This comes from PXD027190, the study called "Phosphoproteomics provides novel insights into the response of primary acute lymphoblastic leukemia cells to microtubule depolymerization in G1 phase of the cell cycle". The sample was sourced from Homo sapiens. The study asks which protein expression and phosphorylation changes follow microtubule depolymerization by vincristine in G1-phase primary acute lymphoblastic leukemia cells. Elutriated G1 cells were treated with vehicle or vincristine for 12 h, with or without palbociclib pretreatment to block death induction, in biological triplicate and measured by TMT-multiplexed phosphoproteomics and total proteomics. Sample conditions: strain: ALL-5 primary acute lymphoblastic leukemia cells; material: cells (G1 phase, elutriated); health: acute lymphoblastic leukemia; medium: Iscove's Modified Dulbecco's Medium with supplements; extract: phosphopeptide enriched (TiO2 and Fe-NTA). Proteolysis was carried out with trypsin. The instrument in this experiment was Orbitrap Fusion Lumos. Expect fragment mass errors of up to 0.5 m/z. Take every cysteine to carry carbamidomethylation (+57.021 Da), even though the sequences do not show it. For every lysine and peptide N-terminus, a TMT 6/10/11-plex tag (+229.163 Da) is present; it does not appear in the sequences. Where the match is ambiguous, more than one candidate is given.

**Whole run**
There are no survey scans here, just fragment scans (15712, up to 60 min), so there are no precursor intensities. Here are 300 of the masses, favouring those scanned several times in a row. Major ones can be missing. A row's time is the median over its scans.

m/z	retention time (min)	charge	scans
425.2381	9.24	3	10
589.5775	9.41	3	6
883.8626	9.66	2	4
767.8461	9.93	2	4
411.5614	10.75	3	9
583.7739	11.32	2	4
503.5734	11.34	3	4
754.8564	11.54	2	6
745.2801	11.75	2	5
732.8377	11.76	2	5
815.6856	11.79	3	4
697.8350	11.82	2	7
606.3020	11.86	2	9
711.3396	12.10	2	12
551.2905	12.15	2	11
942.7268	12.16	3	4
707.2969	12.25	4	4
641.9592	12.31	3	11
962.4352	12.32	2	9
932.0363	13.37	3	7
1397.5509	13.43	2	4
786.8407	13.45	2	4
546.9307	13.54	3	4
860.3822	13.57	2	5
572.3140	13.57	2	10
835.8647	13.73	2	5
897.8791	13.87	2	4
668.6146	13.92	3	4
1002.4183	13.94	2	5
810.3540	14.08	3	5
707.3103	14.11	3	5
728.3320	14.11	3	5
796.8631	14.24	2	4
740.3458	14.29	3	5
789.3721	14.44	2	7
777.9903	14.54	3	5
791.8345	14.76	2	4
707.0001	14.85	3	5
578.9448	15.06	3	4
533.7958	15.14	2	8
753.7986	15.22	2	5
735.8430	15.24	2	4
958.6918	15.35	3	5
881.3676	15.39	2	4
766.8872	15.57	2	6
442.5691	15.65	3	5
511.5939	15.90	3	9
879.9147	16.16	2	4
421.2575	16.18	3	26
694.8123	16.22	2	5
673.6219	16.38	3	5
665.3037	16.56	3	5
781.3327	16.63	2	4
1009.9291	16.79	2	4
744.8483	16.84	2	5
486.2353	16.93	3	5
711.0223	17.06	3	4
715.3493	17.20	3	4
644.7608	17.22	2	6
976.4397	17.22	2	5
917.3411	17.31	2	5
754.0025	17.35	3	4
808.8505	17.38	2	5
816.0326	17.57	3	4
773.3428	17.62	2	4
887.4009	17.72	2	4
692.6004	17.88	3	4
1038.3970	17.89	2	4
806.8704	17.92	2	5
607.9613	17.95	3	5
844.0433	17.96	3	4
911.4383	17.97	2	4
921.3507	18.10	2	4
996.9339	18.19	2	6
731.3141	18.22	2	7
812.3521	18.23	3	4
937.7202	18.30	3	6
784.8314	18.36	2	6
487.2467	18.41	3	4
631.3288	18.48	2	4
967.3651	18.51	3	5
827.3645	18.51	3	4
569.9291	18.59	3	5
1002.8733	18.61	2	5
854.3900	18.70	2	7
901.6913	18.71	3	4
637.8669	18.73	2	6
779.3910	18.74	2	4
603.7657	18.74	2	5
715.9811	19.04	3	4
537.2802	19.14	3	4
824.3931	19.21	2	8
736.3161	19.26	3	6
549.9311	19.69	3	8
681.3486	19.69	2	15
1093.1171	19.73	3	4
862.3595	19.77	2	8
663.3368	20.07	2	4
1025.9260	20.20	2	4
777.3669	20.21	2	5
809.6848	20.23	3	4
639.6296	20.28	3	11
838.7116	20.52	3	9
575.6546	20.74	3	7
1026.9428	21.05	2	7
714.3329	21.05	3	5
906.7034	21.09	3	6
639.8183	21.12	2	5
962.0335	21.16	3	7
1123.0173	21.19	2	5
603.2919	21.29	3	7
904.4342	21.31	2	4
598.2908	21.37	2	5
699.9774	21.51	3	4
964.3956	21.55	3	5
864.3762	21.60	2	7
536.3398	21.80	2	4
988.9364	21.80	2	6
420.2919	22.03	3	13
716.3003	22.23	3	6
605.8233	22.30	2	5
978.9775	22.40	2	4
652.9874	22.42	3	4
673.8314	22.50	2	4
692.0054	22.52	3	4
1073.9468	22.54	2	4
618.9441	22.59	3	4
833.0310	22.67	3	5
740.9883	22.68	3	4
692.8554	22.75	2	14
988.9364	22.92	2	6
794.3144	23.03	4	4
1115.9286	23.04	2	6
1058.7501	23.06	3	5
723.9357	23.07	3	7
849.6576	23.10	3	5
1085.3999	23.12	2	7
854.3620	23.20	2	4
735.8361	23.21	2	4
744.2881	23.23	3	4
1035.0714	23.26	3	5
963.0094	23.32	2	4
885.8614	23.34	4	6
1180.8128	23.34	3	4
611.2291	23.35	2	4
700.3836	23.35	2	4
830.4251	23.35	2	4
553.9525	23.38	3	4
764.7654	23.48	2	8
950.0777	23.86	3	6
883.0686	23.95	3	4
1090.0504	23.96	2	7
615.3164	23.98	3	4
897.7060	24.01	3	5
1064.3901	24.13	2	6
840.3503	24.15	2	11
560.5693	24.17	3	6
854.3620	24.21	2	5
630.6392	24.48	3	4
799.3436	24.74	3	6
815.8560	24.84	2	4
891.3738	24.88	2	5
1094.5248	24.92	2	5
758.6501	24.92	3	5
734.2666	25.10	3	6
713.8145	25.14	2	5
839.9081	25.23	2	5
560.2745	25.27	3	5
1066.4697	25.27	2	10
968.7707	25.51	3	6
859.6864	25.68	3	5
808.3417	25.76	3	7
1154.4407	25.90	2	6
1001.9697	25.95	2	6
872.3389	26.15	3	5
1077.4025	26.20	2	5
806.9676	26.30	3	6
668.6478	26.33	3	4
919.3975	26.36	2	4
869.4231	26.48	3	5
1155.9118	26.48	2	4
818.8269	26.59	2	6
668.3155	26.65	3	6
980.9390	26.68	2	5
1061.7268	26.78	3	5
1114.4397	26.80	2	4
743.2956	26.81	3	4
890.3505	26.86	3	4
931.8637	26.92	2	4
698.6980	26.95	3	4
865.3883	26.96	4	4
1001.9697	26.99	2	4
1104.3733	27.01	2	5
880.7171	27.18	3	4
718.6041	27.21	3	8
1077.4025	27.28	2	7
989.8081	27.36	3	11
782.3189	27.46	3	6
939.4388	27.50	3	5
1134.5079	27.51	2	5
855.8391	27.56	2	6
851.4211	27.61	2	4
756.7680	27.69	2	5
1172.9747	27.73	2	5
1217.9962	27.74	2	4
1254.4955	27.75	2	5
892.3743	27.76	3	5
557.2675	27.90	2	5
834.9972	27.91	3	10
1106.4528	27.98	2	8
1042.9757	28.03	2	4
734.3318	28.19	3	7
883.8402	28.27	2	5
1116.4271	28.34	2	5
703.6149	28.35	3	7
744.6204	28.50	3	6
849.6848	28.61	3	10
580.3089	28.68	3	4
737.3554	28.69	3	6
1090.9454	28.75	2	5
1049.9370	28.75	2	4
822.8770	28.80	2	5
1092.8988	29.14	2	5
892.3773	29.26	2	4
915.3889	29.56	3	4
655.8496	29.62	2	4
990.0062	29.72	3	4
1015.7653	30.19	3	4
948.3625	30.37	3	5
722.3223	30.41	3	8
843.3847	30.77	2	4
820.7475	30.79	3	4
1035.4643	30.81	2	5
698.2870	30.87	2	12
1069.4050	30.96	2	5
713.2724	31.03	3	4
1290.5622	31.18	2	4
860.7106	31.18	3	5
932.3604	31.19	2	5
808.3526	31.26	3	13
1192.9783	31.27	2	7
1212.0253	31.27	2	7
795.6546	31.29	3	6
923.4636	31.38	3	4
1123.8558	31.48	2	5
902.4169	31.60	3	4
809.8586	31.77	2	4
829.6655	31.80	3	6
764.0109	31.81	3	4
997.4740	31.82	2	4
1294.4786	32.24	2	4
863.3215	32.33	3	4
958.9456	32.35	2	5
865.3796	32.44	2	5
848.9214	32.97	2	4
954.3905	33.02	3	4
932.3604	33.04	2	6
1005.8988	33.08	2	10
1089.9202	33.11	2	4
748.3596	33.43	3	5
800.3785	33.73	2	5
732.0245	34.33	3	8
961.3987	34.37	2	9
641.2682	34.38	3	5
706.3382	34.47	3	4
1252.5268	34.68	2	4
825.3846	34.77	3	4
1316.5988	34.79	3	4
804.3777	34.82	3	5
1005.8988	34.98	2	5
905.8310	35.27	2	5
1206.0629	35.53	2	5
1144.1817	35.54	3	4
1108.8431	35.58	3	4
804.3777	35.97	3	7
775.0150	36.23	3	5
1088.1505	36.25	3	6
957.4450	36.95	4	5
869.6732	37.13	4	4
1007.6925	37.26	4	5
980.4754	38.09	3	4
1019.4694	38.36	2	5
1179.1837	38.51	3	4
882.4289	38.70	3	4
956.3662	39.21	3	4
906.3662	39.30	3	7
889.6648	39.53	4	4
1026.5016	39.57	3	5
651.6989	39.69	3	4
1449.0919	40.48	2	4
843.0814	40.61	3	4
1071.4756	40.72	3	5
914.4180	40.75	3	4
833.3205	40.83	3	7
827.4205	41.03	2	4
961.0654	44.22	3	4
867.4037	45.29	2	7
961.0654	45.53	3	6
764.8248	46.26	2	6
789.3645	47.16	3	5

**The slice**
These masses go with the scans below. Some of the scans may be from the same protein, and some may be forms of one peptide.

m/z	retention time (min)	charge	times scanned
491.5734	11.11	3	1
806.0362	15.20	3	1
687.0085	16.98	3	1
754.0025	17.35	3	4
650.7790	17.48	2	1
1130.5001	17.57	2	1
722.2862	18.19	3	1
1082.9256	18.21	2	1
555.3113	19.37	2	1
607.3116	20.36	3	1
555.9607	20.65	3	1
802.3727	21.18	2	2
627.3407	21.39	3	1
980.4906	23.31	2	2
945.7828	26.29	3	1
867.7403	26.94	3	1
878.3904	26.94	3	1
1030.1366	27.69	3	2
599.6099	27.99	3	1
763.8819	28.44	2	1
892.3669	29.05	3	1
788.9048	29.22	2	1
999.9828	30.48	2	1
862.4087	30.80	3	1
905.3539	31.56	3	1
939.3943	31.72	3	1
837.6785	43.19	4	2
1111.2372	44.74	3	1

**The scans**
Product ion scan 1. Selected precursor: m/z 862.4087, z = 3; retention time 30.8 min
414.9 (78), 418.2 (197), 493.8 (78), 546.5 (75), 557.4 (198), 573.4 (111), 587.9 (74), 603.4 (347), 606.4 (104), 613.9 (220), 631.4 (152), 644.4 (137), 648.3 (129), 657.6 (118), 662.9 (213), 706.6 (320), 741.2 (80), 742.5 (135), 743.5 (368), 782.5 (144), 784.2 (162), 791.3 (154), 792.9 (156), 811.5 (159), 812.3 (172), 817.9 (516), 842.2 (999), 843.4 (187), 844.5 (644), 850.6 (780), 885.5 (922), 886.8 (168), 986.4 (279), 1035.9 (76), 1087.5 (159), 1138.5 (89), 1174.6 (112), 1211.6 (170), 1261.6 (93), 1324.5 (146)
Sequence: MVLAVS[+79.9663]DGELSSTTGPQGQGEGR
Estimated confidence: very strong, 99%
Alternatives: none close
Protein: Regulator of G-protein signaling 14 (RGS14, O43566)
Marked peaks:
- y8++, 414.9
- y4, 418.2
- y10++, 493.8
- y5, 546.5
- b3, 573.4
- y12++, 587.9
- y6, 603.4
- b9++, 606.4
- y13++, 631.4
- b4, 644.4
- b11-H3PO4++, 657.6
- b10++, 662.9
- b11++, 706.6
- b5, 743.5
- b13-H2O++, 791.3
- b14-H2O++, 842.2
- b14++, 850.6
- y9, 885.5
- y10, 986.4
- b19-H3PO4++, 1035.9
- y11, 1087.5
- y12, 1174.6
- b9, 1211.6
- y13, 1261.6
- b10, 1324.5

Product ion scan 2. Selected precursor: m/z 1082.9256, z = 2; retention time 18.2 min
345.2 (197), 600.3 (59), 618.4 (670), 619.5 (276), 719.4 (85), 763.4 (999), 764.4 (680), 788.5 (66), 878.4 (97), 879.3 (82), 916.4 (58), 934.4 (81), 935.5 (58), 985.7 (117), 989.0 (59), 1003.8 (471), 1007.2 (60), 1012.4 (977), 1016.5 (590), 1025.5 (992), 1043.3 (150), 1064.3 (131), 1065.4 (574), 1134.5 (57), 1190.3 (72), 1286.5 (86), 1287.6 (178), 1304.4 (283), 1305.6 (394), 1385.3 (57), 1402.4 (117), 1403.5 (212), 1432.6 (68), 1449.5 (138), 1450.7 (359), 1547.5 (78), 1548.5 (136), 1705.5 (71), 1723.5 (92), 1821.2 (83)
Sequence: DGTDTSQS[+79.9663]GEDGGCWQR
Estimated confidence: moderate, 75%
Alternatives: DGTDTS[+79.9663]QSGEDGGCWQR [very weak, 20%]
The doubt is over which residue is modified.
Protein: Bromodomain-containing protein 7 (BRD7, Q9NPI1)
Marked peaks, assuming the first:
- b1, 345.2
- b4-H2O, 600.3
- b4, 618.4
- b4 iso1, 619.5
- b5, 719.4
- y6, 763.4
- b6-H2O, 788.5
- y7, 878.4
- b7-H2O, 916.4
- b7, 934.4
- b7 iso1, 935.5
- b10, 1287.6
- b11, 1402.4
- y13-H3PO4, 1449.5
- y13, 1547.5

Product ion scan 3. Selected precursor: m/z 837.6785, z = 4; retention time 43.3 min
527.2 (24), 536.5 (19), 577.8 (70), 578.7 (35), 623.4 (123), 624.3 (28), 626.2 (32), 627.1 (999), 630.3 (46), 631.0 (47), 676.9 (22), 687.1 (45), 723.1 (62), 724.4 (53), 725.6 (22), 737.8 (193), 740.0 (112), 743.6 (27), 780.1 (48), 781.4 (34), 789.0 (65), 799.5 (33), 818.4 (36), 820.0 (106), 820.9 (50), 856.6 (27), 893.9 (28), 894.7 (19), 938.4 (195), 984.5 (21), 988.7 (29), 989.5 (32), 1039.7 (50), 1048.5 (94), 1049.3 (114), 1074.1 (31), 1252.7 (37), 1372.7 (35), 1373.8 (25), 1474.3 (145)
Sequence: EAEALLQSMGLTPESPIVPPPM[+15.9949]S[+79.9663]PSSK
Estimated confidence: moderate, 75%
Alternatives: EAEALLQSMGLTPESPIVPPPM[+15.9949]SPSS[+79.9663]K [very weak, 10%]; EAEALLQSMGLTPESPIVPPPM[+15.9949]SPS[+79.9663]SK [very weak, 5%]
The doubt is over which residue is modified.
Protein: Isoform 2B of Cytoplasmic dynein 1 intermediate chain 2 (DYNC1I2, Q13409-2)
Marked peaks, assuming the first:
- y9-H3PO4++, 577.8
- y9++, 627.1
- b12++, 737.8
- b5, 743.6
- y12++, 781.4
- b6, 856.6
- b15++, 893.9
- y15++, 938.4
- b7, 984.5
- y16++, 988.7
- b18-H2O++, 1039.7
- b18++, 1048.5
- y9, 1252.7
- b11, 1372.7
- b11 iso1, 1373.8

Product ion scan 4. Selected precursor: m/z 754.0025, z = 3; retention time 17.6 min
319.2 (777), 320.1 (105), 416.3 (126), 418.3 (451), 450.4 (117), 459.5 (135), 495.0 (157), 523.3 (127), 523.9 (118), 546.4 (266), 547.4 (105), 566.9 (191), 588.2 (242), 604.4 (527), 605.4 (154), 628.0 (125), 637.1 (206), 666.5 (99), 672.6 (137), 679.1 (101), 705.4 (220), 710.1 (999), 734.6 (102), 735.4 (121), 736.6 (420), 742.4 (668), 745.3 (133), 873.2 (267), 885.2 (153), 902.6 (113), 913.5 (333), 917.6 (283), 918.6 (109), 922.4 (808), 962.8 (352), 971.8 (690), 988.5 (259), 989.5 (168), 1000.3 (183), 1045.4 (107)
Sequence: SVSTPSEAGSQDS[+79.9663]GDGAVGSR
Estimated confidence: strong, 95%
Alternatives: none close
Protein: Isoform 2B of Cytoplasmic dynein 1 intermediate chain 2 (DYNC1I2, Q13409-2) (or a close relative)
Marked peaks:
- y3, 319.2
- b2, 416.3
- y4, 418.3
- b8++, 495.0
- y6, 546.4
- y6 iso1, 547.4
- b10++, 566.9
- b4, 604.4
- b4 iso1, 605.4
- y13++, 637.1
- y14++, 672.6
- y15++, 736.6
- b17-H3PO4++, 873.2
- y9, 885.2
- b7, 917.6
- b7 iso1, 918.6
- b18++, 971.8
- b8, 988.5
- b8 iso1, 989.5
- b19++ or y10, 1000.3
- b9, 1045.4

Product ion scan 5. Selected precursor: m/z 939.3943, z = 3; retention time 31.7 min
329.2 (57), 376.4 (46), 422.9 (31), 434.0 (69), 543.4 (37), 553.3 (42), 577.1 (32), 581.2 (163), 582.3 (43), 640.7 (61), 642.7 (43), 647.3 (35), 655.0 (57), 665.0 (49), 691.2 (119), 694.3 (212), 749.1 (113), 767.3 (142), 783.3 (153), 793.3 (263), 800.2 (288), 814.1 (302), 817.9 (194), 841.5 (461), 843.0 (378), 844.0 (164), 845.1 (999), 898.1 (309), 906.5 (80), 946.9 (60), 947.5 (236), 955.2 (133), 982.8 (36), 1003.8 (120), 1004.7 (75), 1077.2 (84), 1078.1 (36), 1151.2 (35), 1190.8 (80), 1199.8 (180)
Sequence: no reliable match

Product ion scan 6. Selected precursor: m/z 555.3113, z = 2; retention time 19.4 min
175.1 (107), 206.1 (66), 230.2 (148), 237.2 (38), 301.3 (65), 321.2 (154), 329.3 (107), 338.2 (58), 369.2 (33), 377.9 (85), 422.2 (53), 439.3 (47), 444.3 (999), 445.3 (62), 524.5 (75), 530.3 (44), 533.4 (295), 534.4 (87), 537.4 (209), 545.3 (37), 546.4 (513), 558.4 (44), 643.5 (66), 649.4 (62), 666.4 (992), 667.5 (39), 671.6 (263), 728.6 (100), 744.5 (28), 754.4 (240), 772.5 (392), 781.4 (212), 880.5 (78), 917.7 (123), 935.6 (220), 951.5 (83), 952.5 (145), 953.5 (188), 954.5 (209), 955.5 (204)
Sequence: VDNLTYR
Estimated confidence: very strong, 99%
Alternatives: none close
Protein: Serine/arginine-rich splicing factor 2 (SRSF2, Q01130) (or a close relative)
Marked peaks:
- y1, 175.1
- a1, 301.3
- y2-NH3, 321.2
- b1, 329.3
- y2, 338.2
- y3-NH3, 422.2
- y3, 439.3
- b2, 444.3
- b2 iso1, 445.3
- a3, 530.3
- prec-H2O++, 546.4
- b3, 558.4
- a4, 643.5
- y5-NH3, 649.4
- y5, 666.4
- y5 iso1, 667.5
- a5, 744.5
- b5-H2O, 754.4
- b5, 772.5
- y6, 781.4
- b6, 935.6

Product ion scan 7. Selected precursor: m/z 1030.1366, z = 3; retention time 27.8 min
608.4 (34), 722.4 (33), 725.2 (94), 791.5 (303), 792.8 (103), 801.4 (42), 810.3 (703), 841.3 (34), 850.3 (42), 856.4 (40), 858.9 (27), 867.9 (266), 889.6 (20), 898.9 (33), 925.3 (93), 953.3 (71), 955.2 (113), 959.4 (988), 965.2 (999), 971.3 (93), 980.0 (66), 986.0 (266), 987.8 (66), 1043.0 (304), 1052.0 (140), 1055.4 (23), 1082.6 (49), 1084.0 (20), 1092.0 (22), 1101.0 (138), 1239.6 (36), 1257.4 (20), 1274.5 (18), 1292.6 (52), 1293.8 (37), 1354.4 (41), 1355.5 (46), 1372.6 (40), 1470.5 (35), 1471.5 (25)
Sequence: SYQNS[+79.9663]PS[+79.9663]SDDGIRPLPEYSTEK
Estimated confidence: moderate, 70%
Alternatives: SYQNS[+79.9663]PSS[+79.9663]DDGIRPLPEYSTEK [very weak, 25%]
The doubt is over which residue is modified.
Protein: Mediator of RNA polymerase II transcription subunit 1 (MED1, Q15648)
Marked peaks, assuming the first:
- b3, 608.4
- b4, 722.4
- y10++, 725.2
- b5-H3PO4, 791.5
- y12++, 810.3
- b13-H3PO4++, 850.3
- y5, 856.4
- y13++, 867.9
- y14++, 925.3
- b15-H3PO4++, 955.2
- y15-H2O++, 959.4
- y16-H2O++, 1043.0
- y16++, 1052.0
- b7-H3PO4, 1055.4
- y7, 1082.6
- y17++, 1101.0
- b9-H3PO4, 1257.4
- b9, 1355.5
- b10-H3PO4, 1372.6
- b10, 1470.5
- b10 iso1, 1471.5

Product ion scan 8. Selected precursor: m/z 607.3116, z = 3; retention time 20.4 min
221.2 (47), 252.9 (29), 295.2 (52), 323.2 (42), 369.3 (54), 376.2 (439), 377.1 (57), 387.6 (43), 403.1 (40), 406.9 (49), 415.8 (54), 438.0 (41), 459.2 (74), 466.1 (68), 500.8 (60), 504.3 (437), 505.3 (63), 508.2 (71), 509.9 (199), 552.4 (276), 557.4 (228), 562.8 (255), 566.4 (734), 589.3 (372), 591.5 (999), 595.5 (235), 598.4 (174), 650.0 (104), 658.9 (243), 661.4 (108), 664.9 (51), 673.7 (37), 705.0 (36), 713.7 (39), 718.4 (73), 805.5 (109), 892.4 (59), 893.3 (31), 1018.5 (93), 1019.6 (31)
Sequence: SSSGLGSSGS[+79.9663]LSQK
Estimated confidence: strong, 85%
Alternatives: SSSGLGSS[+79.9663]GSLSQK [very weak, 15%]
The doubt is over which residue is modified.
Protein: Mediator of RNA polymerase II transcription subunit 1 (MED1, Q15648)
Marked peaks, assuming the first:
- y1 or a2, 376.2
- y6-H3PO4++, 415.8
- y7-H3PO4++, 459.2
- y2, 504.3
- y2 iso1, 505.3
- y7++, 508.2
- b10-H3PO4++, 509.9
- b11-H3PO4++, 566.4
- y3, 591.5
- b12-H2O++, 650.0
- b12++, 658.9
- b5, 661.4
- b13-H3PO4++, 673.7
- b6, 718.4
- b7, 805.5
- b8, 892.4
- b8 iso1, 893.3
- b10-H3PO4, 1018.5
- b10-H3PO4 iso1, 1019.6

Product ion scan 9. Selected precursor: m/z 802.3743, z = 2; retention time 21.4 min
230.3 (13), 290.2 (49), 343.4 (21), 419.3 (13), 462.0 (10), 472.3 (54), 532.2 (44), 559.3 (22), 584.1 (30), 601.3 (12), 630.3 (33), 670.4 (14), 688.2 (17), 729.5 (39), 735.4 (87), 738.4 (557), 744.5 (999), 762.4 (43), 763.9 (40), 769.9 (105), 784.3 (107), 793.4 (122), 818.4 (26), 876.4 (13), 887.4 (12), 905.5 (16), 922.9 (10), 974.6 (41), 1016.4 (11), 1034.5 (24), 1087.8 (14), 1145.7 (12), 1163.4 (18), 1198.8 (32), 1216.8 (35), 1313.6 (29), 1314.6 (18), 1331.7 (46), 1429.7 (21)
Sequence: LESASTSS[+79.9663]LEDR
Estimated confidence: strong, 95%
Alternatives: none close
Protein: Pre-mRNA-splicing factor CWC25 homolog (CWC25, Q9NXE8)
Marked peaks:
- y2, 290.2
- b1, 343.4
- y3, 419.3
- b2, 472.3
- y4, 532.2
- b3, 559.3
- y5-H3PO4, 601.3
- b4, 630.3
- prec-H2O++, 793.4
- b6, 818.4
- y8-H3PO4, 876.4
- b7, 905.5
- b8-H3PO4, 974.6
- y10-H3PO4, 1034.5
- b10-H3PO4, 1216.8
- b10, 1314.6
- b11-H3PO4, 1331.7
- b11, 1429.7

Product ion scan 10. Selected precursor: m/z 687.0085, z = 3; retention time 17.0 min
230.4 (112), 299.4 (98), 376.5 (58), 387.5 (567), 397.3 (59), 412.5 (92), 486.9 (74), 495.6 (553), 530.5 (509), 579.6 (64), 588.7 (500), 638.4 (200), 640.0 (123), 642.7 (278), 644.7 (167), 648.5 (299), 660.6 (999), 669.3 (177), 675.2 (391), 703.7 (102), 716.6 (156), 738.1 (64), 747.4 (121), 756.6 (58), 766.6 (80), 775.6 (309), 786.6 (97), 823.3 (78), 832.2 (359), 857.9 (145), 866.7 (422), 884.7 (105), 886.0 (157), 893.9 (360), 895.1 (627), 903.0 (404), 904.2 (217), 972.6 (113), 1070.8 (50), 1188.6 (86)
Sequence: S[+79.9663]LGSTEGESESRPGK
Estimated confidence: moderate, 80%
Alternatives: SLGS[+79.9663]TEGESESRPGK [very weak, 15%]
The doubt is over which residue is modified.
Protein: Regulator of G-protein signaling 14 (RGS14, O43566)
Marked peaks, assuming the first:
- y1, 376.5
- y5++, 387.5
- b1, 397.3
- b2-H3PO4, 412.5
- y7++, 495.6
- y3 or b9-H3PO4++, 530.5
- y9++, 588.7
- b11-H3PO4++, 638.4
- y11++, 703.7
- b12-H3PO4++, 716.6
- y12-H2O++, 738.1
- y12++, 747.4
- y13-H2O++, 766.6
- y13++, 775.6
- b6-H3PO4, 786.6
- y14++, 832.2
- b8-H3PO4 or y7-NH3, 972.6
- b10-H3PO4, 1188.6

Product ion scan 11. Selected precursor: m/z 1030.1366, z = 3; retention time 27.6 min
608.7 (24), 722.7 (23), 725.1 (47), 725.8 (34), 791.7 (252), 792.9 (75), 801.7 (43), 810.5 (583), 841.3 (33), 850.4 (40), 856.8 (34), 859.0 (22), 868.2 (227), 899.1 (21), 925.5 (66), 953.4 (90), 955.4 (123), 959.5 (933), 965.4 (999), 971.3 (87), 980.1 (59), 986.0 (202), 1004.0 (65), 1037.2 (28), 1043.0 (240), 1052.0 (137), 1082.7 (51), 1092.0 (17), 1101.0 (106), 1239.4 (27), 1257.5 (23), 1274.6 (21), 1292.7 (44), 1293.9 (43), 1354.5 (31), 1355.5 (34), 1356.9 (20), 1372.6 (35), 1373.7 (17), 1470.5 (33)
Sequence: SYQNS[+79.9663]PS[+79.9663]SDDGIRPLPEYSTEK
Estimated confidence: weak, 40%
Alternatives: SYQNS[+79.9663]PSS[+79.9663]DDGIRPLPEYSTEK [weak, 40%]; SYQNSPS[+79.9663]S[+79.9663]DDGIRPLPEYSTEK [very weak, 10%]
The doubt is over which residue is modified.
Protein: Mediator of RNA polymerase II transcription subunit 1 (MED1, Q15648)
Marked peaks, assuming the first:
- y10++, 725.1
- b15-H3PO4++, 955.4
- y15-H2O++, 959.5
- y16-H2O++, 1043.0
- y16++, 1052.0
- y7, 1082.7
- y17++, 1101.0
- b9-H3PO4, 1257.5
- y9-H2O, 1274.6
- b9, 1355.5
- b10-H3PO4, 1372.6
- b10-H3PO4 iso1, 1373.7
- b10, 1470.5

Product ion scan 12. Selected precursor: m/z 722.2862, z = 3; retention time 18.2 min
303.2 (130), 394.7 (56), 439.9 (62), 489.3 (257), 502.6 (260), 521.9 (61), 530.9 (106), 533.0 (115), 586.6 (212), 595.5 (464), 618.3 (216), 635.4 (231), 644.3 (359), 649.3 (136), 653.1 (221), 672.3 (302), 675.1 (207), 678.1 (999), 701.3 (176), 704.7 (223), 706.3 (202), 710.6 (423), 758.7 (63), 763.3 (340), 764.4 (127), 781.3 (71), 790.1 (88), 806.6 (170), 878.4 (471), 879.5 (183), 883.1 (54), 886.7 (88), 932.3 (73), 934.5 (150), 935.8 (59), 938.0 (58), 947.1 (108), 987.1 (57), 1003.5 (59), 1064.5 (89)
Sequence: DGTDTSQS[+79.9663]GEDGGCWQR
Estimated confidence: weak, 60%
Alternatives: DGTDTS[+79.9663]QSGEDGGCWQR [very weak, 30%]; DGTDT[+79.9663]SQSGEDGGCWQR [very weak, 10%]
The doubt is over which residue is modified.
Protein: Bromodomain-containing protein 7 (BRD7, Q9NPI1)
Marked peaks, assuming the first:
- y2, 303.2
- y7++, 439.9
- y3, 489.3
- b8-H3PO4++, 502.6
- b9-H3PO4++, 530.9
- y9++, 533.0
- b10-H3PO4++, 595.5
- b4, 618.3
- b10-H2O++, 635.4
- b10++, 644.3
- y4, 649.3
- b11-H3PO4++, 653.1
- y5, 706.3
- b13++, 758.7
- y6, 763.3
- y6 iso1, 764.4
- b14-H3PO4++, 790.1
- y7, 878.4
- y7 iso1, 879.5
- b15-H3PO4++, 883.1
- b7, 934.5
- b16-H3PO4++, 947.1
- b16-H2O++, 987.1
- b8-H3PO4, 1003.5
- y9, 1064.5

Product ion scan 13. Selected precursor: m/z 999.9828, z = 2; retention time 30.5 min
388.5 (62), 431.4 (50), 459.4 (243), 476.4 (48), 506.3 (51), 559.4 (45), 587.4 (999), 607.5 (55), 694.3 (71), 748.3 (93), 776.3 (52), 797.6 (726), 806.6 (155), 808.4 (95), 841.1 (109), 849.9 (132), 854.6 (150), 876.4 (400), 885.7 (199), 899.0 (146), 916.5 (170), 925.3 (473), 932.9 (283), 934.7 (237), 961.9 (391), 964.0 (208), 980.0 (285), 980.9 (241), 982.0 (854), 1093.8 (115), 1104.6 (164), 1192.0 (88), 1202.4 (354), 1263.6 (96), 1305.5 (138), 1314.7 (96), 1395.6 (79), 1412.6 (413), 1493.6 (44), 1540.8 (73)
Sequence: SAAQPIGGS[+79.9663]LNSTTDSAL
Estimated confidence: very strong, 98%
Alternatives: none close
Protein: Regulator of G-protein signaling 14 (RGS14, O43566)
Marked peaks:
- b2, 388.5
- a3, 431.4
- b3, 459.4
- y5, 506.3
- a4, 559.4
- b4, 587.4
- y6, 607.5
- y7, 694.3
- b6, 797.6
- y8, 808.4
- b7, 854.6
- b10-H3PO4, 1093.8
- y12-H3PO4, 1104.6
- y12, 1202.4
- b11, 1305.5
- y14-H3PO4, 1314.7
- y14, 1412.6
- b13, 1493.6
- y15, 1540.8

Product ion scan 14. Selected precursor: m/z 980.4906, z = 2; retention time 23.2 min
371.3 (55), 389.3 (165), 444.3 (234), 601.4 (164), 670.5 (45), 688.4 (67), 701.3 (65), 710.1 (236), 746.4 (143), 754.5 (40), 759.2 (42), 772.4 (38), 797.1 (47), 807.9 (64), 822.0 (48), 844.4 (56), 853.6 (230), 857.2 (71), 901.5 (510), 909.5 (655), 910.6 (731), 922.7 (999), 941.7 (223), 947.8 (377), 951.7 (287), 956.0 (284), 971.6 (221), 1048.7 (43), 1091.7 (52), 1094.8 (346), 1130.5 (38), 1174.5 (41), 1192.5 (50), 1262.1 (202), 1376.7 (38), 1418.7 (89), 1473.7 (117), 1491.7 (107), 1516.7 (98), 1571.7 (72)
Compared with scan 6, this peptide measures about 850.36 Da heavier. Recurring here: that scan's b2 and b5. Moved by the same mass: scan 6's y5 to 1516.7 (y12 here).
Sequence: VDNLTYRTS[+79.9663]PDTLR
Estimated confidence: strong, 85%
Alternatives: VDNLTYRT[+79.9663]SPDTLR [very weak, 5%]
The doubt is over which residue is modified.
Protein: Serine/arginine-rich splicing factor 2 (SRSF2, Q01130)
Marked peaks, assuming the first:
- y3-H2O, 371.3
- y3, 389.3
- b2, 444.3
- y5, 601.4
- y6-H3PO4, 670.5
- y12-H3PO4++, 710.1
- b5-H2O, 754.5
- b5, 772.4
- b13-H3PO4++, 844.4
- prec-H2O++, 971.6
- b7, 1091.7
- y12-H3PO4, 1418.7
- b11-H3PO4, 1473.7
- y12, 1516.7
- b11, 1571.7

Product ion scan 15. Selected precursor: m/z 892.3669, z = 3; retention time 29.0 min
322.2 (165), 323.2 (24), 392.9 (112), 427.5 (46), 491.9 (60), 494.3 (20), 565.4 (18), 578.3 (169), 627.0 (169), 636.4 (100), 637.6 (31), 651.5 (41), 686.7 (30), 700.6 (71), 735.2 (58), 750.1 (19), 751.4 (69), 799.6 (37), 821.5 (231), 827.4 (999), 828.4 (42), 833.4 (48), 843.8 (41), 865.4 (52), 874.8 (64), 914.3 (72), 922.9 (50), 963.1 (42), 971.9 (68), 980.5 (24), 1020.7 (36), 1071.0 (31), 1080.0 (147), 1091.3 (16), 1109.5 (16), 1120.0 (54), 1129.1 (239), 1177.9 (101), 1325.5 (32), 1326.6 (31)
Sequence: LARVDS[+79.9663]EGDFS[+79.9663]ENDDAAGDFR
Estimated confidence: very strong, 99%
Alternatives: none close
Protein: A-kinase anchor protein 8 (AKAP8, O43823)
Marked peaks:
- y2, 322.2
- b5++, 392.9
- b6-H3PO4++, 427.5
- b7-H3PO4++, 491.9
- y4, 494.3
- y5, 565.4
- b9-H3PO4++, 578.3
- b9++, 627.0
- y6, 636.4
- y6 iso1, 637.6
- b10++, 700.6
- b11-H3PO4++, 735.2
- y7, 751.4
- b12-H3PO4++, 799.6
- b14-H3PO4++, 914.3
- b14++, 963.1
- b15-H3PO4++, 971.9
- y9, 980.5
- b15++, 1020.7
- b18-H3PO4++, 1071.0
- y10, 1109.5
- b18++, 1120.0
- b19++, 1177.9
- y12-H3PO4, 1325.5
- y12-H3PO4 iso1, 1326.6

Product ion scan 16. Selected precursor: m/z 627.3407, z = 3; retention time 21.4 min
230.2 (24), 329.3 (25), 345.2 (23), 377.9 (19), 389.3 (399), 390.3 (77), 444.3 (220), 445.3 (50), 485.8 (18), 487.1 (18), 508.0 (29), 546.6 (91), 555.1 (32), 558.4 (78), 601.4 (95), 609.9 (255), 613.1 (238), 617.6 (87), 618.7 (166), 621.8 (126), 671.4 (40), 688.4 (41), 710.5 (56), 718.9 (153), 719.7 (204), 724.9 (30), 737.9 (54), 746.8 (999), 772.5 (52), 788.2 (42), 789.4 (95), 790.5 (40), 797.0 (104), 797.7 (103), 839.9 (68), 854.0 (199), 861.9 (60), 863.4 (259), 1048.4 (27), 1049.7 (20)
Relative to scan 14, this peptide measures about 79.97 Da lighter. The peaks in common include that scan's b2, b5, y3 and y5.
Sequence: VDNLTYRTSPDTLR
Estimated confidence: very strong, 99%
Alternatives: none close
Protein: Serine/arginine-rich splicing factor 2 (SRSF2, Q01130)
Marked peaks:
- b1, 329.3
- y3, 389.3
- y3 iso1, 390.3
- b2, 444.3
- b2 iso1, 445.3
- b7++, 546.6
- y9++, 555.1
- b3, 558.4
- y5, 601.4
- y6, 688.4
- y12++, 718.9
- b11++, 746.8
- b5, 772.5
- y7, 789.4
- y7 iso1, 790.5
- b12++, 797.0
- b13++, 854.0

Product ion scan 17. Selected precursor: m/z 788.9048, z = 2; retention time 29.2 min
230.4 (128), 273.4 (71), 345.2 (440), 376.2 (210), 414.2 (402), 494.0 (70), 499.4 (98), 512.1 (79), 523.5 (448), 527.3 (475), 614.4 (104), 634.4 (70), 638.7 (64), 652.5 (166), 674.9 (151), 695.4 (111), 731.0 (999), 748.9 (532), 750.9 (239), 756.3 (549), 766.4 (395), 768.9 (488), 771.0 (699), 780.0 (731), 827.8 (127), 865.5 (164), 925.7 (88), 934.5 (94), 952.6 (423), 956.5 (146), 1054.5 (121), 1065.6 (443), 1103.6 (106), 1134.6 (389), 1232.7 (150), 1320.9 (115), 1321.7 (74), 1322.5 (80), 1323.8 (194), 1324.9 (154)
Sequence: DS[+79.9663]LSVNEFK
Estimated confidence: very strong, 98%
Alternatives: none close
Protein: Protein S100-A13 (S100A13, Q99584)
Marked peaks:
- b1, 345.2
- y1, 376.2
- b2-H3PO4, 414.2
- b2-H2O, 494.0
- b2, 512.1
- y2, 523.5
- b3-H3PO4, 527.3
- b4-H3PO4, 614.4
- y3-H2O, 634.4
- y3, 652.5
- y4, 766.4
- prec-H2O++, 780.0
- y5, 865.5
- y6-H2O, 934.5
- y6, 952.6
- b7-H3PO4, 956.5
- b7, 1054.5
- y7, 1065.6
- b8-H3PO4, 1103.6
- y8-H3PO4, 1134.6
- y8, 1232.7

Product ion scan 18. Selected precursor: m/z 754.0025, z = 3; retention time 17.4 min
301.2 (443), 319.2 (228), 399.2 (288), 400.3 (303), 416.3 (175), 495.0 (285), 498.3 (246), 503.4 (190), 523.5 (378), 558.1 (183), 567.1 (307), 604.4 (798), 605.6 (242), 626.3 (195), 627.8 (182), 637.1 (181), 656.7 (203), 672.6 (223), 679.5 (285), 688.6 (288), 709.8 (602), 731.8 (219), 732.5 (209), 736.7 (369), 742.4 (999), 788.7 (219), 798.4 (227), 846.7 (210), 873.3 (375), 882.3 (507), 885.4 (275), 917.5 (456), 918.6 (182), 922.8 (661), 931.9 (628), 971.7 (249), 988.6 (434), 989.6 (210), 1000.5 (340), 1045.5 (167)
The same precursor as scan 4 and at about the same time. A modification may sit on another residue here, which would move the fragments between the two sites. Shared peaks include scan 4's b8, b8++, b9, b10++, y9, y13++, y14++ and y15++.
Sequence: SVSTPSEAGSQDSGDGAVGS[+79.9663]R
Estimated confidence: very strong, 99%
Alternatives: none close
Protein: Isoform 2B of Cytoplasmic dynein 1 intermediate chain 2 (DYNC1I2, Q13409-2) (or a close relative)
Marked peaks:
- y3-H3PO4, 301.2
- y3, 399.2
- y4-H3PO4, 400.3
- b2, 416.3
- b8++, 495.0
- y4, 498.3
- b3, 503.4
- b9++, 523.5
- b10++, 567.1
- b4, 604.4
- y6, 626.3
- y13-H2O++, 627.8
- y13++, 637.1
- y14++, 672.6
- b12-H2O++, 679.5
- b12++, 688.6
- b13++ or y16-H3PO4++, 731.8
- y15++, 736.7
- y8, 798.4
- b16++, 846.7
- b17++, 882.3
- y9, 885.4
- b7, 917.5
- b7 iso1, 918.6
- y19++ or b18-H2O++, 922.8
- b18++, 931.9
- b8, 988.6
- b8 iso1, 989.6
- y10, 1000.5
- b9, 1045.5

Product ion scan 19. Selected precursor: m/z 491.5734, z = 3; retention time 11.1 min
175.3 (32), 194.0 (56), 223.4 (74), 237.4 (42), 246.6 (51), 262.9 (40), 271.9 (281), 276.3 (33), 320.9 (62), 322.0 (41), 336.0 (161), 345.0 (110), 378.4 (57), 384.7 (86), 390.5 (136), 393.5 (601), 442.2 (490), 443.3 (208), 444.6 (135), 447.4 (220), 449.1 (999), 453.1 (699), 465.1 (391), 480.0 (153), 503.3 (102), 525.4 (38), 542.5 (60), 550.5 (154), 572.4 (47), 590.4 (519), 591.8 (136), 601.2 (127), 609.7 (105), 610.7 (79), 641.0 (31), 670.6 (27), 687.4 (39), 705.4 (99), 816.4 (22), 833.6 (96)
Sequence: RSS[+79.9663]QDSLNTR
Estimated confidence: moderate, 70%
Alternatives: RS[+79.9663]SQDSLNTR [very weak, 30%]
The doubt is over which residue is modified.
Protein: E3 ubiquitin-protein ligase MARCHF7 (MARCHF7, Q9H992)
Marked peaks, assuming the first:
- y1, 175.3
- b2++, 237.4
- b3-H3PO4++, 271.9
- y2, 276.3
- b3++, 320.9
- b4-H3PO4++, 336.0
- b4++, 384.7
- b5-H3PO4++, 393.5
- b5++, 442.2
- y4, 503.3
- b8-H3PO4++, 550.5
- y5-H2O, 572.4
- y5, 590.4
- b9-H3PO4++, 601.2
- b9-H2O++, 641.0
- y6-H2O, 687.4
- y6, 705.4
- y7, 833.6

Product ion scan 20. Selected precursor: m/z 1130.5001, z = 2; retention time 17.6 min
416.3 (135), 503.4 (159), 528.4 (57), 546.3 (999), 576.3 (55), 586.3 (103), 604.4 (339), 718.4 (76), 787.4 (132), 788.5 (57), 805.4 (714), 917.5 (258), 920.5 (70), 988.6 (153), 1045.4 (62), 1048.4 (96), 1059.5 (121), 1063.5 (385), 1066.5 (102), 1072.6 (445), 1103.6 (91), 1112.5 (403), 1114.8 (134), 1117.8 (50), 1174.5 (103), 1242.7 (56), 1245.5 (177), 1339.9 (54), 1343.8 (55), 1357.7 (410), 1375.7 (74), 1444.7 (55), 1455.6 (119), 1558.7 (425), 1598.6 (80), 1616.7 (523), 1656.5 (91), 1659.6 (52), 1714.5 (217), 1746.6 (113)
The same neutral mass as scan 4, at another charge and at about the same time. A modification may sit on another residue here, which would move the fragments between the two sites. Recurring here: that scan's b2, b4, b7, b8, b9 and y6.
Sequence: SVSTPSEAGS[+79.9663]QDSGDGAVGSR
Estimated confidence: very strong, 98%
Alternatives: none close
Protein: Isoform 2B of Cytoplasmic dynein 1 intermediate chain 2 (DYNC1I2, Q13409-2) (or a close relative)
Marked peaks:
- b2, 416.3
- b3, 503.4
- y6-H2O, 528.4
- y6, 546.3
- a4, 576.3
- b4-H2O, 586.3
- b4, 604.4
- y8, 718.4
- y9-H2O, 787.4
- y9, 805.4
- b7, 917.5
- y10, 920.5
- b8, 988.6
- b9, 1045.4
- y11, 1048.4
- y13-H3PO4, 1174.5
- b11-H3PO4, 1242.7
- y14-H3PO4, 1245.5
- b12-H3PO4, 1357.7
- b13-H3PO4, 1444.7
- b12 or y15-NH3, 1455.6
- y17-H3PO4, 1558.7
- b15-H3PO4, 1616.7
- y17, 1656.5
- y18-H3PO4, 1659.6

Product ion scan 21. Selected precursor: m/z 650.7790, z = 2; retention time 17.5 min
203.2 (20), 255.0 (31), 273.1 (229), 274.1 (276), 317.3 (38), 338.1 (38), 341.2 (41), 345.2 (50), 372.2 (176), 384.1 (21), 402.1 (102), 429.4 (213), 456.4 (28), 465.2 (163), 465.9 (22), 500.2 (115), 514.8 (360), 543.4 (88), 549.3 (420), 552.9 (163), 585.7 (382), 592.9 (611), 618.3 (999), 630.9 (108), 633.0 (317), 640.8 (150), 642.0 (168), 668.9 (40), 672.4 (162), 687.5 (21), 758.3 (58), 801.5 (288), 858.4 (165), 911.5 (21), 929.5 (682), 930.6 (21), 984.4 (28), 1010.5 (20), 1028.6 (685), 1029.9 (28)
Sequence: SPEEEGAVS[+79.9663]S
Estimated confidence: weak, 55%
Alternatives: SPEEEGAVSS[+79.9663] [weak, 40%]
The doubt is over which residue is modified.
Protein: Serine/arginine-rich splicing factor 2 (SRSF2, Q01130)
Marked peaks, assuming the first:
- y2-H2O, 255.0
- y2, 273.1
- y3-H3PO4, 274.1
- b1, 317.3
- y4-H3PO4, 345.2
- y3, 372.2
- y5, 500.2
- b3, 543.4
- prec-H2O++, 642.0
- b4, 672.4
- y7, 758.3
- b5, 801.5
- b6, 858.4
- b7-H2O, 911.5
- b7, 929.5
- b7 iso1, 930.6
- y9, 984.4
- b8-H2O, 1010.5
- b8, 1028.6

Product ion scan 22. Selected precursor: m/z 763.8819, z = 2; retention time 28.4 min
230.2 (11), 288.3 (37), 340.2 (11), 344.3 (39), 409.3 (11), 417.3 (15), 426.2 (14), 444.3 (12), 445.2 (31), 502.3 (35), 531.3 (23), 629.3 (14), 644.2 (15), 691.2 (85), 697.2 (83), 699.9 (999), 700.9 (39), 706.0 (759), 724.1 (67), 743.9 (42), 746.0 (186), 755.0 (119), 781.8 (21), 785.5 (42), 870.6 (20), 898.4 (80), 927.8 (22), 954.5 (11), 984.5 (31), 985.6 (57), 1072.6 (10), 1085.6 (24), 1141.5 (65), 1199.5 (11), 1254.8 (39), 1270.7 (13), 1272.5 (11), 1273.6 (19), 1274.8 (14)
Sequence: NTGPWLSSS[+79.9663]LR
Estimated confidence: strong, 90%
Alternatives: NTGPWLSS[+79.9663]SLR [very weak, 5%]
The doubt is over which residue is modified.
Protein: E3 ubiquitin-protein ligase MARCHF7 (MARCHF7, Q9H992)
Marked peaks, assuming the first:
- y2, 288.3
- b1, 344.3
- a2, 417.3
- y4-H3PO4, 444.3
- b2, 445.2
- b3, 502.3
- y5-H3PO4, 531.3
- prec-H2O++, 755.0
- b5, 785.5
- a6, 870.6
- b6, 898.4
- y9-H3PO4, 984.5
- b7, 985.6
- b8, 1072.6
- y10-H3PO4, 1085.6
- b9-H3PO4, 1141.5
- b10-H3PO4, 1254.8

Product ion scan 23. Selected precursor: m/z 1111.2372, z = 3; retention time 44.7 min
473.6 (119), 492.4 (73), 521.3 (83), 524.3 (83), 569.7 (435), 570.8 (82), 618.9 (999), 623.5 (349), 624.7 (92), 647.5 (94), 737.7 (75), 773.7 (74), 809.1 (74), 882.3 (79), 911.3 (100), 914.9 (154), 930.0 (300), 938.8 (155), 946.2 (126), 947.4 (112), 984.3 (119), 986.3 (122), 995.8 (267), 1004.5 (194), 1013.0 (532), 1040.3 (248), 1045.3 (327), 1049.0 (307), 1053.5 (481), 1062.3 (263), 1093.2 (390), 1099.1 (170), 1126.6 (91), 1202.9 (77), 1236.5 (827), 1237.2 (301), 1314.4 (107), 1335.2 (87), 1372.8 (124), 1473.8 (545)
Sequence: EAEALLQSMGLTPESPIVPPPMS[+79.9663]PSSK
Estimated confidence: strong, 85%
Alternatives: none close
Protein: Isoform 2B of Cytoplasmic dynein 1 intermediate chain 2 (DYNC1I2, Q13409-2)
Marked peaks:
- y6++, 473.6
- y8-H3PO4++, 521.3
- y9++, 618.9
- y4, 647.5
- b12++, 737.7
- y12++, 773.7
- y15++, 930.0
- b18++, 1049.0
- b8-H2O, 1053.5
- b9, 1202.9
- y9, 1236.5
- b11, 1372.8
- b12, 1473.8

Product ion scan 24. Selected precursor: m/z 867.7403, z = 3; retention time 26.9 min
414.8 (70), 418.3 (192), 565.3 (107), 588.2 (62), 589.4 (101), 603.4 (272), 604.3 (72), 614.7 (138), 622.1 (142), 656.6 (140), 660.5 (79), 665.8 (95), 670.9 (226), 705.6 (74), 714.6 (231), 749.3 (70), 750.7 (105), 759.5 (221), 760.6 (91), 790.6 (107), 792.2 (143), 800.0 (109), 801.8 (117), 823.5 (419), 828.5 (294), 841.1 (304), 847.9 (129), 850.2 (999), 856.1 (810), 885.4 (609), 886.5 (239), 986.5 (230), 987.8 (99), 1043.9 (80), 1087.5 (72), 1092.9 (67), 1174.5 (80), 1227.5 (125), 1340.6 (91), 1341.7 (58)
Relative to scan 1, this peptide measures about 15.99 Da heavier. Recurring here: scan 1's y4, y6, y9, y10, y11, y12 and y12++. Shifted by that mass: scan 1's b3 to 589.4, b4 to 660.5, b5 to 759.5, b9 to 1227.5, b10 to 1340.6.
Sequence: M[+15.9949]VLAVS[+79.9663]DGELSSTTGPQGQGEGR
Estimated confidence: very strong, 99%
Alternatives: none close
Protein: Regulator of G-protein signaling 14 (RGS14, O43566)
Marked peaks:
- y4, 418.3
- y12++, 588.2
- b3, 589.4
- y6, 603.4
- y6 iso1, 604.3
- b4, 660.5
- b10++, 670.9
- b11-H2O++, 705.6
- b11++, 714.6
- b5, 759.5
- b5 iso1, 760.6
- y8, 828.5
- b14-H2O++, 850.2
- y9, 885.4
- y9 iso1, 886.5
- y10, 986.5
- b19-H3PO4++, 1043.9
- y11, 1087.5
- b19++, 1092.9
- y12, 1174.5
- b9, 1227.5
- b10, 1340.6
- b10 iso1, 1341.7

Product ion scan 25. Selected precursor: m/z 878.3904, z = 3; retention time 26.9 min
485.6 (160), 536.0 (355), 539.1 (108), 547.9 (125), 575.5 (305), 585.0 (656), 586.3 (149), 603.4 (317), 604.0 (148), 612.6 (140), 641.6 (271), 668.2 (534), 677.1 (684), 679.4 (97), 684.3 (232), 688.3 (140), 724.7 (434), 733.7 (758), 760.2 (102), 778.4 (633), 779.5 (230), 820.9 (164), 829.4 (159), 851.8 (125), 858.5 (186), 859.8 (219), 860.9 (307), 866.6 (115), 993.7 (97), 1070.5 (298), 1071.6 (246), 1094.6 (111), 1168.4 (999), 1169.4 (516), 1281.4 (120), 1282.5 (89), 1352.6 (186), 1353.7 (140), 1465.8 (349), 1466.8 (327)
Sequence: GSGFTVTGGTEELPEEEGGGGS[+79.9663]GGR
Estimated confidence: strong, 90%
Alternatives: none close
Protein: Mediator of RNA polymerase II transcription subunit 12 (MED12, Q93074)
Marked peaks:
- b10++, 547.9
- y12++, 585.0
- y8-H3PO4, 586.3
- y13++, 641.6
- b12++, 677.1
- b5, 679.4
- y8, 684.3
- b13++, 733.7
- b6, 778.4
- b6 iso1, 779.5
- y16++, 820.9
- y12-H3PO4, 1070.5
- y12-H3PO4 iso1, 1071.6
- b10, 1094.6
- y12, 1168.4
- y12 iso1, 1169.4
- y13, 1281.4
- y13 iso1, 1282.5
- b12, 1352.6
- b12 iso1, 1353.7
- b13, 1465.8
- b13 iso1, 1466.8

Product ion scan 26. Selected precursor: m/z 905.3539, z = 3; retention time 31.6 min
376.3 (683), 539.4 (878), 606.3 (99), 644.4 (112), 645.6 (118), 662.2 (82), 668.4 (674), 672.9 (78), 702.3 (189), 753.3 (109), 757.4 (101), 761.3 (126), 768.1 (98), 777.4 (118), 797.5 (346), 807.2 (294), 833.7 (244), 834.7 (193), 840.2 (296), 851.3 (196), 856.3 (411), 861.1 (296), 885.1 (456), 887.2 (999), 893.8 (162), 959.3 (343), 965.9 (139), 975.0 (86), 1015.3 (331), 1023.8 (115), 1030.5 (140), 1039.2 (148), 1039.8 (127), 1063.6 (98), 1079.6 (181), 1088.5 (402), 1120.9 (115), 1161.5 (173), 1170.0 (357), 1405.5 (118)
Sequence: GDNWY[+79.9663]SEDEDT[+79.9663]DTEEYK
Estimated confidence: weak, 60%
Alternatives: GDNWYS[+79.9663]EDEDT[+79.9663]DTEEYK [very weak, 30%]; GDNWY[+79.9663]SEDEDTDT[+79.9663]EEYK [very weak, 5%]
The doubt is over which residue is modified.
Protein: Chaperone Ric-8B (RIC8B, Q9NVN3)
Marked peaks, assuming the first:
- y1, 376.3
- y2, 539.4
- y8-H3PO4++, 606.3
- y3, 668.4
- b4, 702.3
- y10++, 777.4
- y4, 797.5
- b11++, 851.3
- y12++, 885.1
- b13++, 959.3
- b14-H3PO4++, 975.0
- b14++, 1023.8
- b15-H3PO4++, 1039.8
- b15-H2O++, 1079.6
- b15++, 1088.5
- b16-H3PO4++, 1120.9
- b7, 1161.5
- b16++, 1170.0
- b9, 1405.5

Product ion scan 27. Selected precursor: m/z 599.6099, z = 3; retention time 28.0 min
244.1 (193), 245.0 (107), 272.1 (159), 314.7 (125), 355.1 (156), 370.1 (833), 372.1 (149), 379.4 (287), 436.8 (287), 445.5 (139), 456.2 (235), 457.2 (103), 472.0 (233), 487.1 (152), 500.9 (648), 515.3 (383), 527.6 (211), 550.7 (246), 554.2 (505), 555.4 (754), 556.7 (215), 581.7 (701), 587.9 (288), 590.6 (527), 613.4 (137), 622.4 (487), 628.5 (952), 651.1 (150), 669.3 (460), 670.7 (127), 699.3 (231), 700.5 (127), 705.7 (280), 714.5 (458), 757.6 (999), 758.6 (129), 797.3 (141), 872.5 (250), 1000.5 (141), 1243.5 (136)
Sequence: ATLLEDQQDPSPSS[+79.9663]
Estimated confidence: strong, 95%
Alternatives: none close
Protein: Echinoderm microtubule-associated protein-like 4 (EML4, Q9HC35)
Marked peaks:
- y3-H3PO4, 272.1
- b4++, 314.7
- y3, 370.1
- b5++, 379.4
- b6++, 436.8
- y5-H3PO4, 456.2
- y4, 457.2
- b7++, 500.9
- b3, 515.3
- y5, 554.2
- b9-H2O++, 613.4
- b9++, 622.4
- b4, 628.5
- y6-H2O, 651.1
- y6, 669.3
- b10++, 670.7
- y7-H3PO4, 699.3
- y7-H3PO4 iso1, 700.5
- b11++, 714.5
- b5, 757.6
- b5 iso1, 758.6
- y7, 797.3
- b6, 872.5
- b7, 1000.5

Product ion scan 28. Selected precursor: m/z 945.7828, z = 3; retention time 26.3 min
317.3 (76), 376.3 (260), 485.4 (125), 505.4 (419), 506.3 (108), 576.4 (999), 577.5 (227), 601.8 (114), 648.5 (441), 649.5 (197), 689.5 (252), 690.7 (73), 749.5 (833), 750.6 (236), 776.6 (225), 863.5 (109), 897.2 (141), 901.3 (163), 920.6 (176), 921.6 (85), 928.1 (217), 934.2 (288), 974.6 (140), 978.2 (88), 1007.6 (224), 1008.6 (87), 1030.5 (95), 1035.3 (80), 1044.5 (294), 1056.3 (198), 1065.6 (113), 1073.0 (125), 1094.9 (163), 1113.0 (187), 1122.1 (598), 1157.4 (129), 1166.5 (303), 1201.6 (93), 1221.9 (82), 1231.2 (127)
Sequence: SPAYTPQNLDS[+79.9663]ESESGSSIAEK
Estimated confidence: weak, 55%
Alternatives: SPAYTPQNLDSES[+79.9663]ESGSSIAEK [weak, 40%]; SPAYTPQNLDSESES[+79.9663]GSSIAEK [very weak, 5%]
The doubt is over which residue is modified.
Protein: Mediator of RNA polymerase II transcription subunit 1 (MED1, Q15648)
Marked peaks, assuming the first:
- b1, 317.3
- y1, 376.3
- b3, 485.4
- y2, 505.4
- y2 iso1, 506.3
- y3, 576.4
- y3 iso1, 577.5
- b4, 648.5
- b4 iso1, 649.5
- y4, 689.5
- y4 iso1, 690.7
- b5, 749.5
- b5 iso1, 750.6
- y5, 776.6
- y6, 863.5
- y7, 920.6
- y7 iso1, 921.6
- b7, 974.6
- b16-H2O++, 978.2
- y8, 1007.6
- y8 iso1, 1008.6
- b17++, 1030.5
- y17-H2O++, 1035.3
- y18++, 1094.9
- b20++, 1166.5
- b9, 1201.6

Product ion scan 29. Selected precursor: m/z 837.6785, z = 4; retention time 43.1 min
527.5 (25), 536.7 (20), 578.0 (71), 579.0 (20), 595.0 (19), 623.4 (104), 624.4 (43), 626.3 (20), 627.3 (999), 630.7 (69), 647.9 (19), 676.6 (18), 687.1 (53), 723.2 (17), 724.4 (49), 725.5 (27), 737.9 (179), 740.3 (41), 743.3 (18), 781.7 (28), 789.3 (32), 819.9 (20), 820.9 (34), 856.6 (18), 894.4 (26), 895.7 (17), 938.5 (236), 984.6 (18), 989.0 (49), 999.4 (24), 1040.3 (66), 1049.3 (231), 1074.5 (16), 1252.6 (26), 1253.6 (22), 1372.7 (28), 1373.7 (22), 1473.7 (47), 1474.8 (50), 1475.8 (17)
Compared with scan 23, this peptide measures about 16.00 Da heavier. Shared peaks include scan 23's b11, b12 and b12++. Moved by the same mass, divided by the ion's charge: scan 23's y9 to 1252.6, y12++ to 781.7.
Sequence: EAEALLQSMGLTPESPIVPPPM[+15.9949]S[+79.9663]PSSK
Estimated confidence: moderate, 80%
Alternatives: EAEALLQSMGLTPESPIVPPPM[+15.9949]SPSS[+79.9663]K [very weak, 5%]
The doubt is over which residue is modified.
Protein: Isoform 2B of Cytoplasmic dynein 1 intermediate chain 2 (DYNC1I2, Q13409-2)
Marked peaks, assuming the first:
- y9-H3PO4++, 578.0
- b12++, 737.9
- y12++, 781.7
- b7, 984.6
- b17++, 999.4
- y9, 1252.6
- b11, 1372.7
- b11 iso1, 1373.7
- b12, 1473.7
- b12 iso1, 1474.8

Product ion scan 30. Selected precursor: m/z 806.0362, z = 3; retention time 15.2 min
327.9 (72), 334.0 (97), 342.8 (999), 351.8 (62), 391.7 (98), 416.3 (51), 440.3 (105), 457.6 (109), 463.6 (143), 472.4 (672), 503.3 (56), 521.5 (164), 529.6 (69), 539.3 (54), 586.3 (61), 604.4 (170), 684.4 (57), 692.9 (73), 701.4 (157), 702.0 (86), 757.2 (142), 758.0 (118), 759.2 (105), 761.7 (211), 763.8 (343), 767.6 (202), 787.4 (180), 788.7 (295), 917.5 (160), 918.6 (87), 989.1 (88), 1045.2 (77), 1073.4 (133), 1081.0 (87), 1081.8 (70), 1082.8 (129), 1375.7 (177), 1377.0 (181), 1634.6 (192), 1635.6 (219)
Relative to scan 4, the neutral mass is about 156.10 Da heavier. Recurring here: scan 4's b2, b4 and b7.
Sequence: SVSTPSEAGSQDSGDGAVGS[+79.9663]RR
Estimated confidence: strong, 85%
Alternatives: SVSTPSEAGSQDS[+79.9663]GDGAVGSRR [very weak, 15%]
The doubt is over which residue is modified.
Protein: a variant or close relative of Isoform 2B of Cytoplasmic dynein 1 intermediate chain 2 (DYNC1I2, Q13409-2)
Marked peaks, assuming the first:
- y5++, 327.9
- y7-H3PO4++, 342.8
- y7++, 391.7
- b2, 416.3
- y10-H3PO4++, 472.4
- b3, 503.3
- y10++, 521.5
- y11-H3PO4++, 529.6
- b4-H2O, 586.3
- b4, 604.4
- y7-H3PO4, 684.4
- b5, 701.4
- b6, 788.7
- b7, 917.5
- b7 iso1, 918.6
- b12, 1375.7
- b15, 1634.6
- b15 iso1, 1635.6

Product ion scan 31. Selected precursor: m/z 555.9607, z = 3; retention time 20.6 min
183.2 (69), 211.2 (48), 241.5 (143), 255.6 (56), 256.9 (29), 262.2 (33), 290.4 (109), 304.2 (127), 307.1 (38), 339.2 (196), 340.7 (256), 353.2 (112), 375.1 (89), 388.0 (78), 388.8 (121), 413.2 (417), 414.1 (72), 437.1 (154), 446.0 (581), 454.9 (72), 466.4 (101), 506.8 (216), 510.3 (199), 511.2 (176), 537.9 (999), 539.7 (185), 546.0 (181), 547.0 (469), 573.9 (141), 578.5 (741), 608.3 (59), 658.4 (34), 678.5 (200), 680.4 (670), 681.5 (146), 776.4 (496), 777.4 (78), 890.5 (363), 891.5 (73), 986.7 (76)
Sequence: GGS[+79.9663]PPAPLPAHLSR
Estimated confidence: very strong, 99%
Alternatives: none close
Protein: Disintegrin and metalloproteinase domain-containing protein 19 (ADAM19, Q9H013)
Marked peaks:
- y4++, 256.9
- y2, 262.2
- y6++, 340.7
- y3, 375.1
- b3-H3PO4, 413.2
- b3-H3PO4 iso1, 414.1
- b7++ or y8-H2O++, 437.1
- y8++, 446.0
- b4-H3PO4, 510.3
- y11++, 578.5
- b4, 608.3
- b6-H3PO4, 678.5
- y6, 680.4
- y6 iso1, 681.5
- b6, 776.4
- b6 iso1, 777.4
- y8, 890.5
- y8 iso1, 891.5
- b8, 986.7

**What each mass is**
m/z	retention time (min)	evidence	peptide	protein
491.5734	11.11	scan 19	RSS[+79.9663]QDSLNTR (site uncertain)	MARCHF7
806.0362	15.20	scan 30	SVSTPSEAGSQDSGDGAVGS[+79.9663]RR (site uncertain)	a variant or close relative of DYNC1I2
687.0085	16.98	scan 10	S[+79.9663]LGSTEGESESRPGK (site uncertain)	RGS14
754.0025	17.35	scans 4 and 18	SVSTPSEAGSQDSGDGAVGS[+79.9663]R	DYNC1I2 (or a close relative)
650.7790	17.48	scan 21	SPEEEGAVS[+79.9663]S (site uncertain)	SRSF2
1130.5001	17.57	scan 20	SVSTPSEAGS[+79.9663]QDSGDGAVGSR	DYNC1I2 (or a close relative)
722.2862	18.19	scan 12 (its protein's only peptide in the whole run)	DGTDTSQS[+79.9663]GEDGGCWQR (site uncertain)	BRD7 (rests on one peptide)
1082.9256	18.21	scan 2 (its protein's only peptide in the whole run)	DGTDTSQS[+79.9663]GEDGGCWQR (site uncertain)	BRD7 (rests on one peptide)
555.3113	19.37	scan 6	VDNLTYR	SRSF2 (or a close relative)
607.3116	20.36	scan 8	SSSGLGSSGS[+79.9663]LSQK (site uncertain)	MED1
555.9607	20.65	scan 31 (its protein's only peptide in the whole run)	GGS[+79.9663]PPAPLPAHLSR	ADAM19 (rests on one peptide)
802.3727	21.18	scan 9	LESASTSS[+79.9663]LEDR	CWC25
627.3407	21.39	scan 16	VDNLTYRTSPDTLR	SRSF2
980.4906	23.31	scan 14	VDNLTYRTS[+79.9663]PDTLR (site uncertain)	SRSF2
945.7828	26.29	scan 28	SPAYTPQNLDS[+79.9663]ESESGSSIAEK (site uncertain)	MED1
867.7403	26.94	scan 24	M[+15.9949]VLAVS[+79.9663]DGELSSTTGPQGQGEGR	RGS14
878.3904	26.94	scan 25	GSGFTVTGGTEELPEEEGGGGS[+79.9663]GGR	MED12
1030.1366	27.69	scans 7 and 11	SYQNS[+79.9663]PS[+79.9663]SDDGIRPLPEYSTEK (site uncertain)	MED1
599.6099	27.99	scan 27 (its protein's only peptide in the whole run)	ATLLEDQQDPSPSS[+79.9663]	EML4 (rests on one peptide)
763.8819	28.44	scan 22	NTGPWLSSS[+79.9663]LR (site uncertain)	MARCHF7
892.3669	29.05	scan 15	LARVDS[+79.9663]EGDFS[+79.9663]ENDDAAGDFR	AKAP8
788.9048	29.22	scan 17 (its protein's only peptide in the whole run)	DS[+79.9663]LSVNEFK	S100A13 (rests on one peptide)
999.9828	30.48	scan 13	SAAQPIGGS[+79.9663]LNSTTDSAL	RGS14
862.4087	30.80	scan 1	MVLAVS[+79.9663]DGELSSTTGPQGQGEGR	RGS14
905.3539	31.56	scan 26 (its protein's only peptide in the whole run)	GDNWY[+79.9663]SEDEDT[+79.9663]DTEEYK (site uncertain)	RIC8B (rests on one peptide)
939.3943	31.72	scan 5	unknown	-
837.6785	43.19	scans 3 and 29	EAEALLQSMGLTPESPIVPPPM[+15.9949]S[+79.9663]PSSK (site uncertain)	DYNC1I2
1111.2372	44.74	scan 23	EAEALLQSMGLTPESPIVPPPMS[+79.9663]PSSK	DYNC1I2

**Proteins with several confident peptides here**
- Scans 1, 10, 13 and 24: 3 peptides of Regulator of G-protein signaling 14 (RGS14, O43566). These scans cover residues 15-37, 288-302 and 549-566 of its 566 residues.
- Scans 3, 4, 18, 20, 23, 29 and 30: 3 peptides of Isoform 2B of Cytoplasmic dynein 1 intermediate chain 2 (DYNC1I2, Q13409-2) or of its close relatives.
- Scans 6, 14, 16 and 21: 3 peptides of Serine/arginine-rich splicing factor 2 (SRSF2, Q01130). These scans cover residues 18-31 and 212-221 of its 221 residues. 1 of the peptides could also come from a close relative.
- Scans 7, 8, 11 and 28: 3 peptides of Mediator of RNA polymerase II transcription subunit 1 (MED1, Q15648). These scans cover residues 1245-1258 and 1453-1496 of its 1581 residues.
- Scans 19 and 22: 2 peptides of E3 ubiquitin-protein ligase MARCHF7 (MARCHF7, Q9H992). These scans cover residues 298-307 and 381-391 of its 704 residues.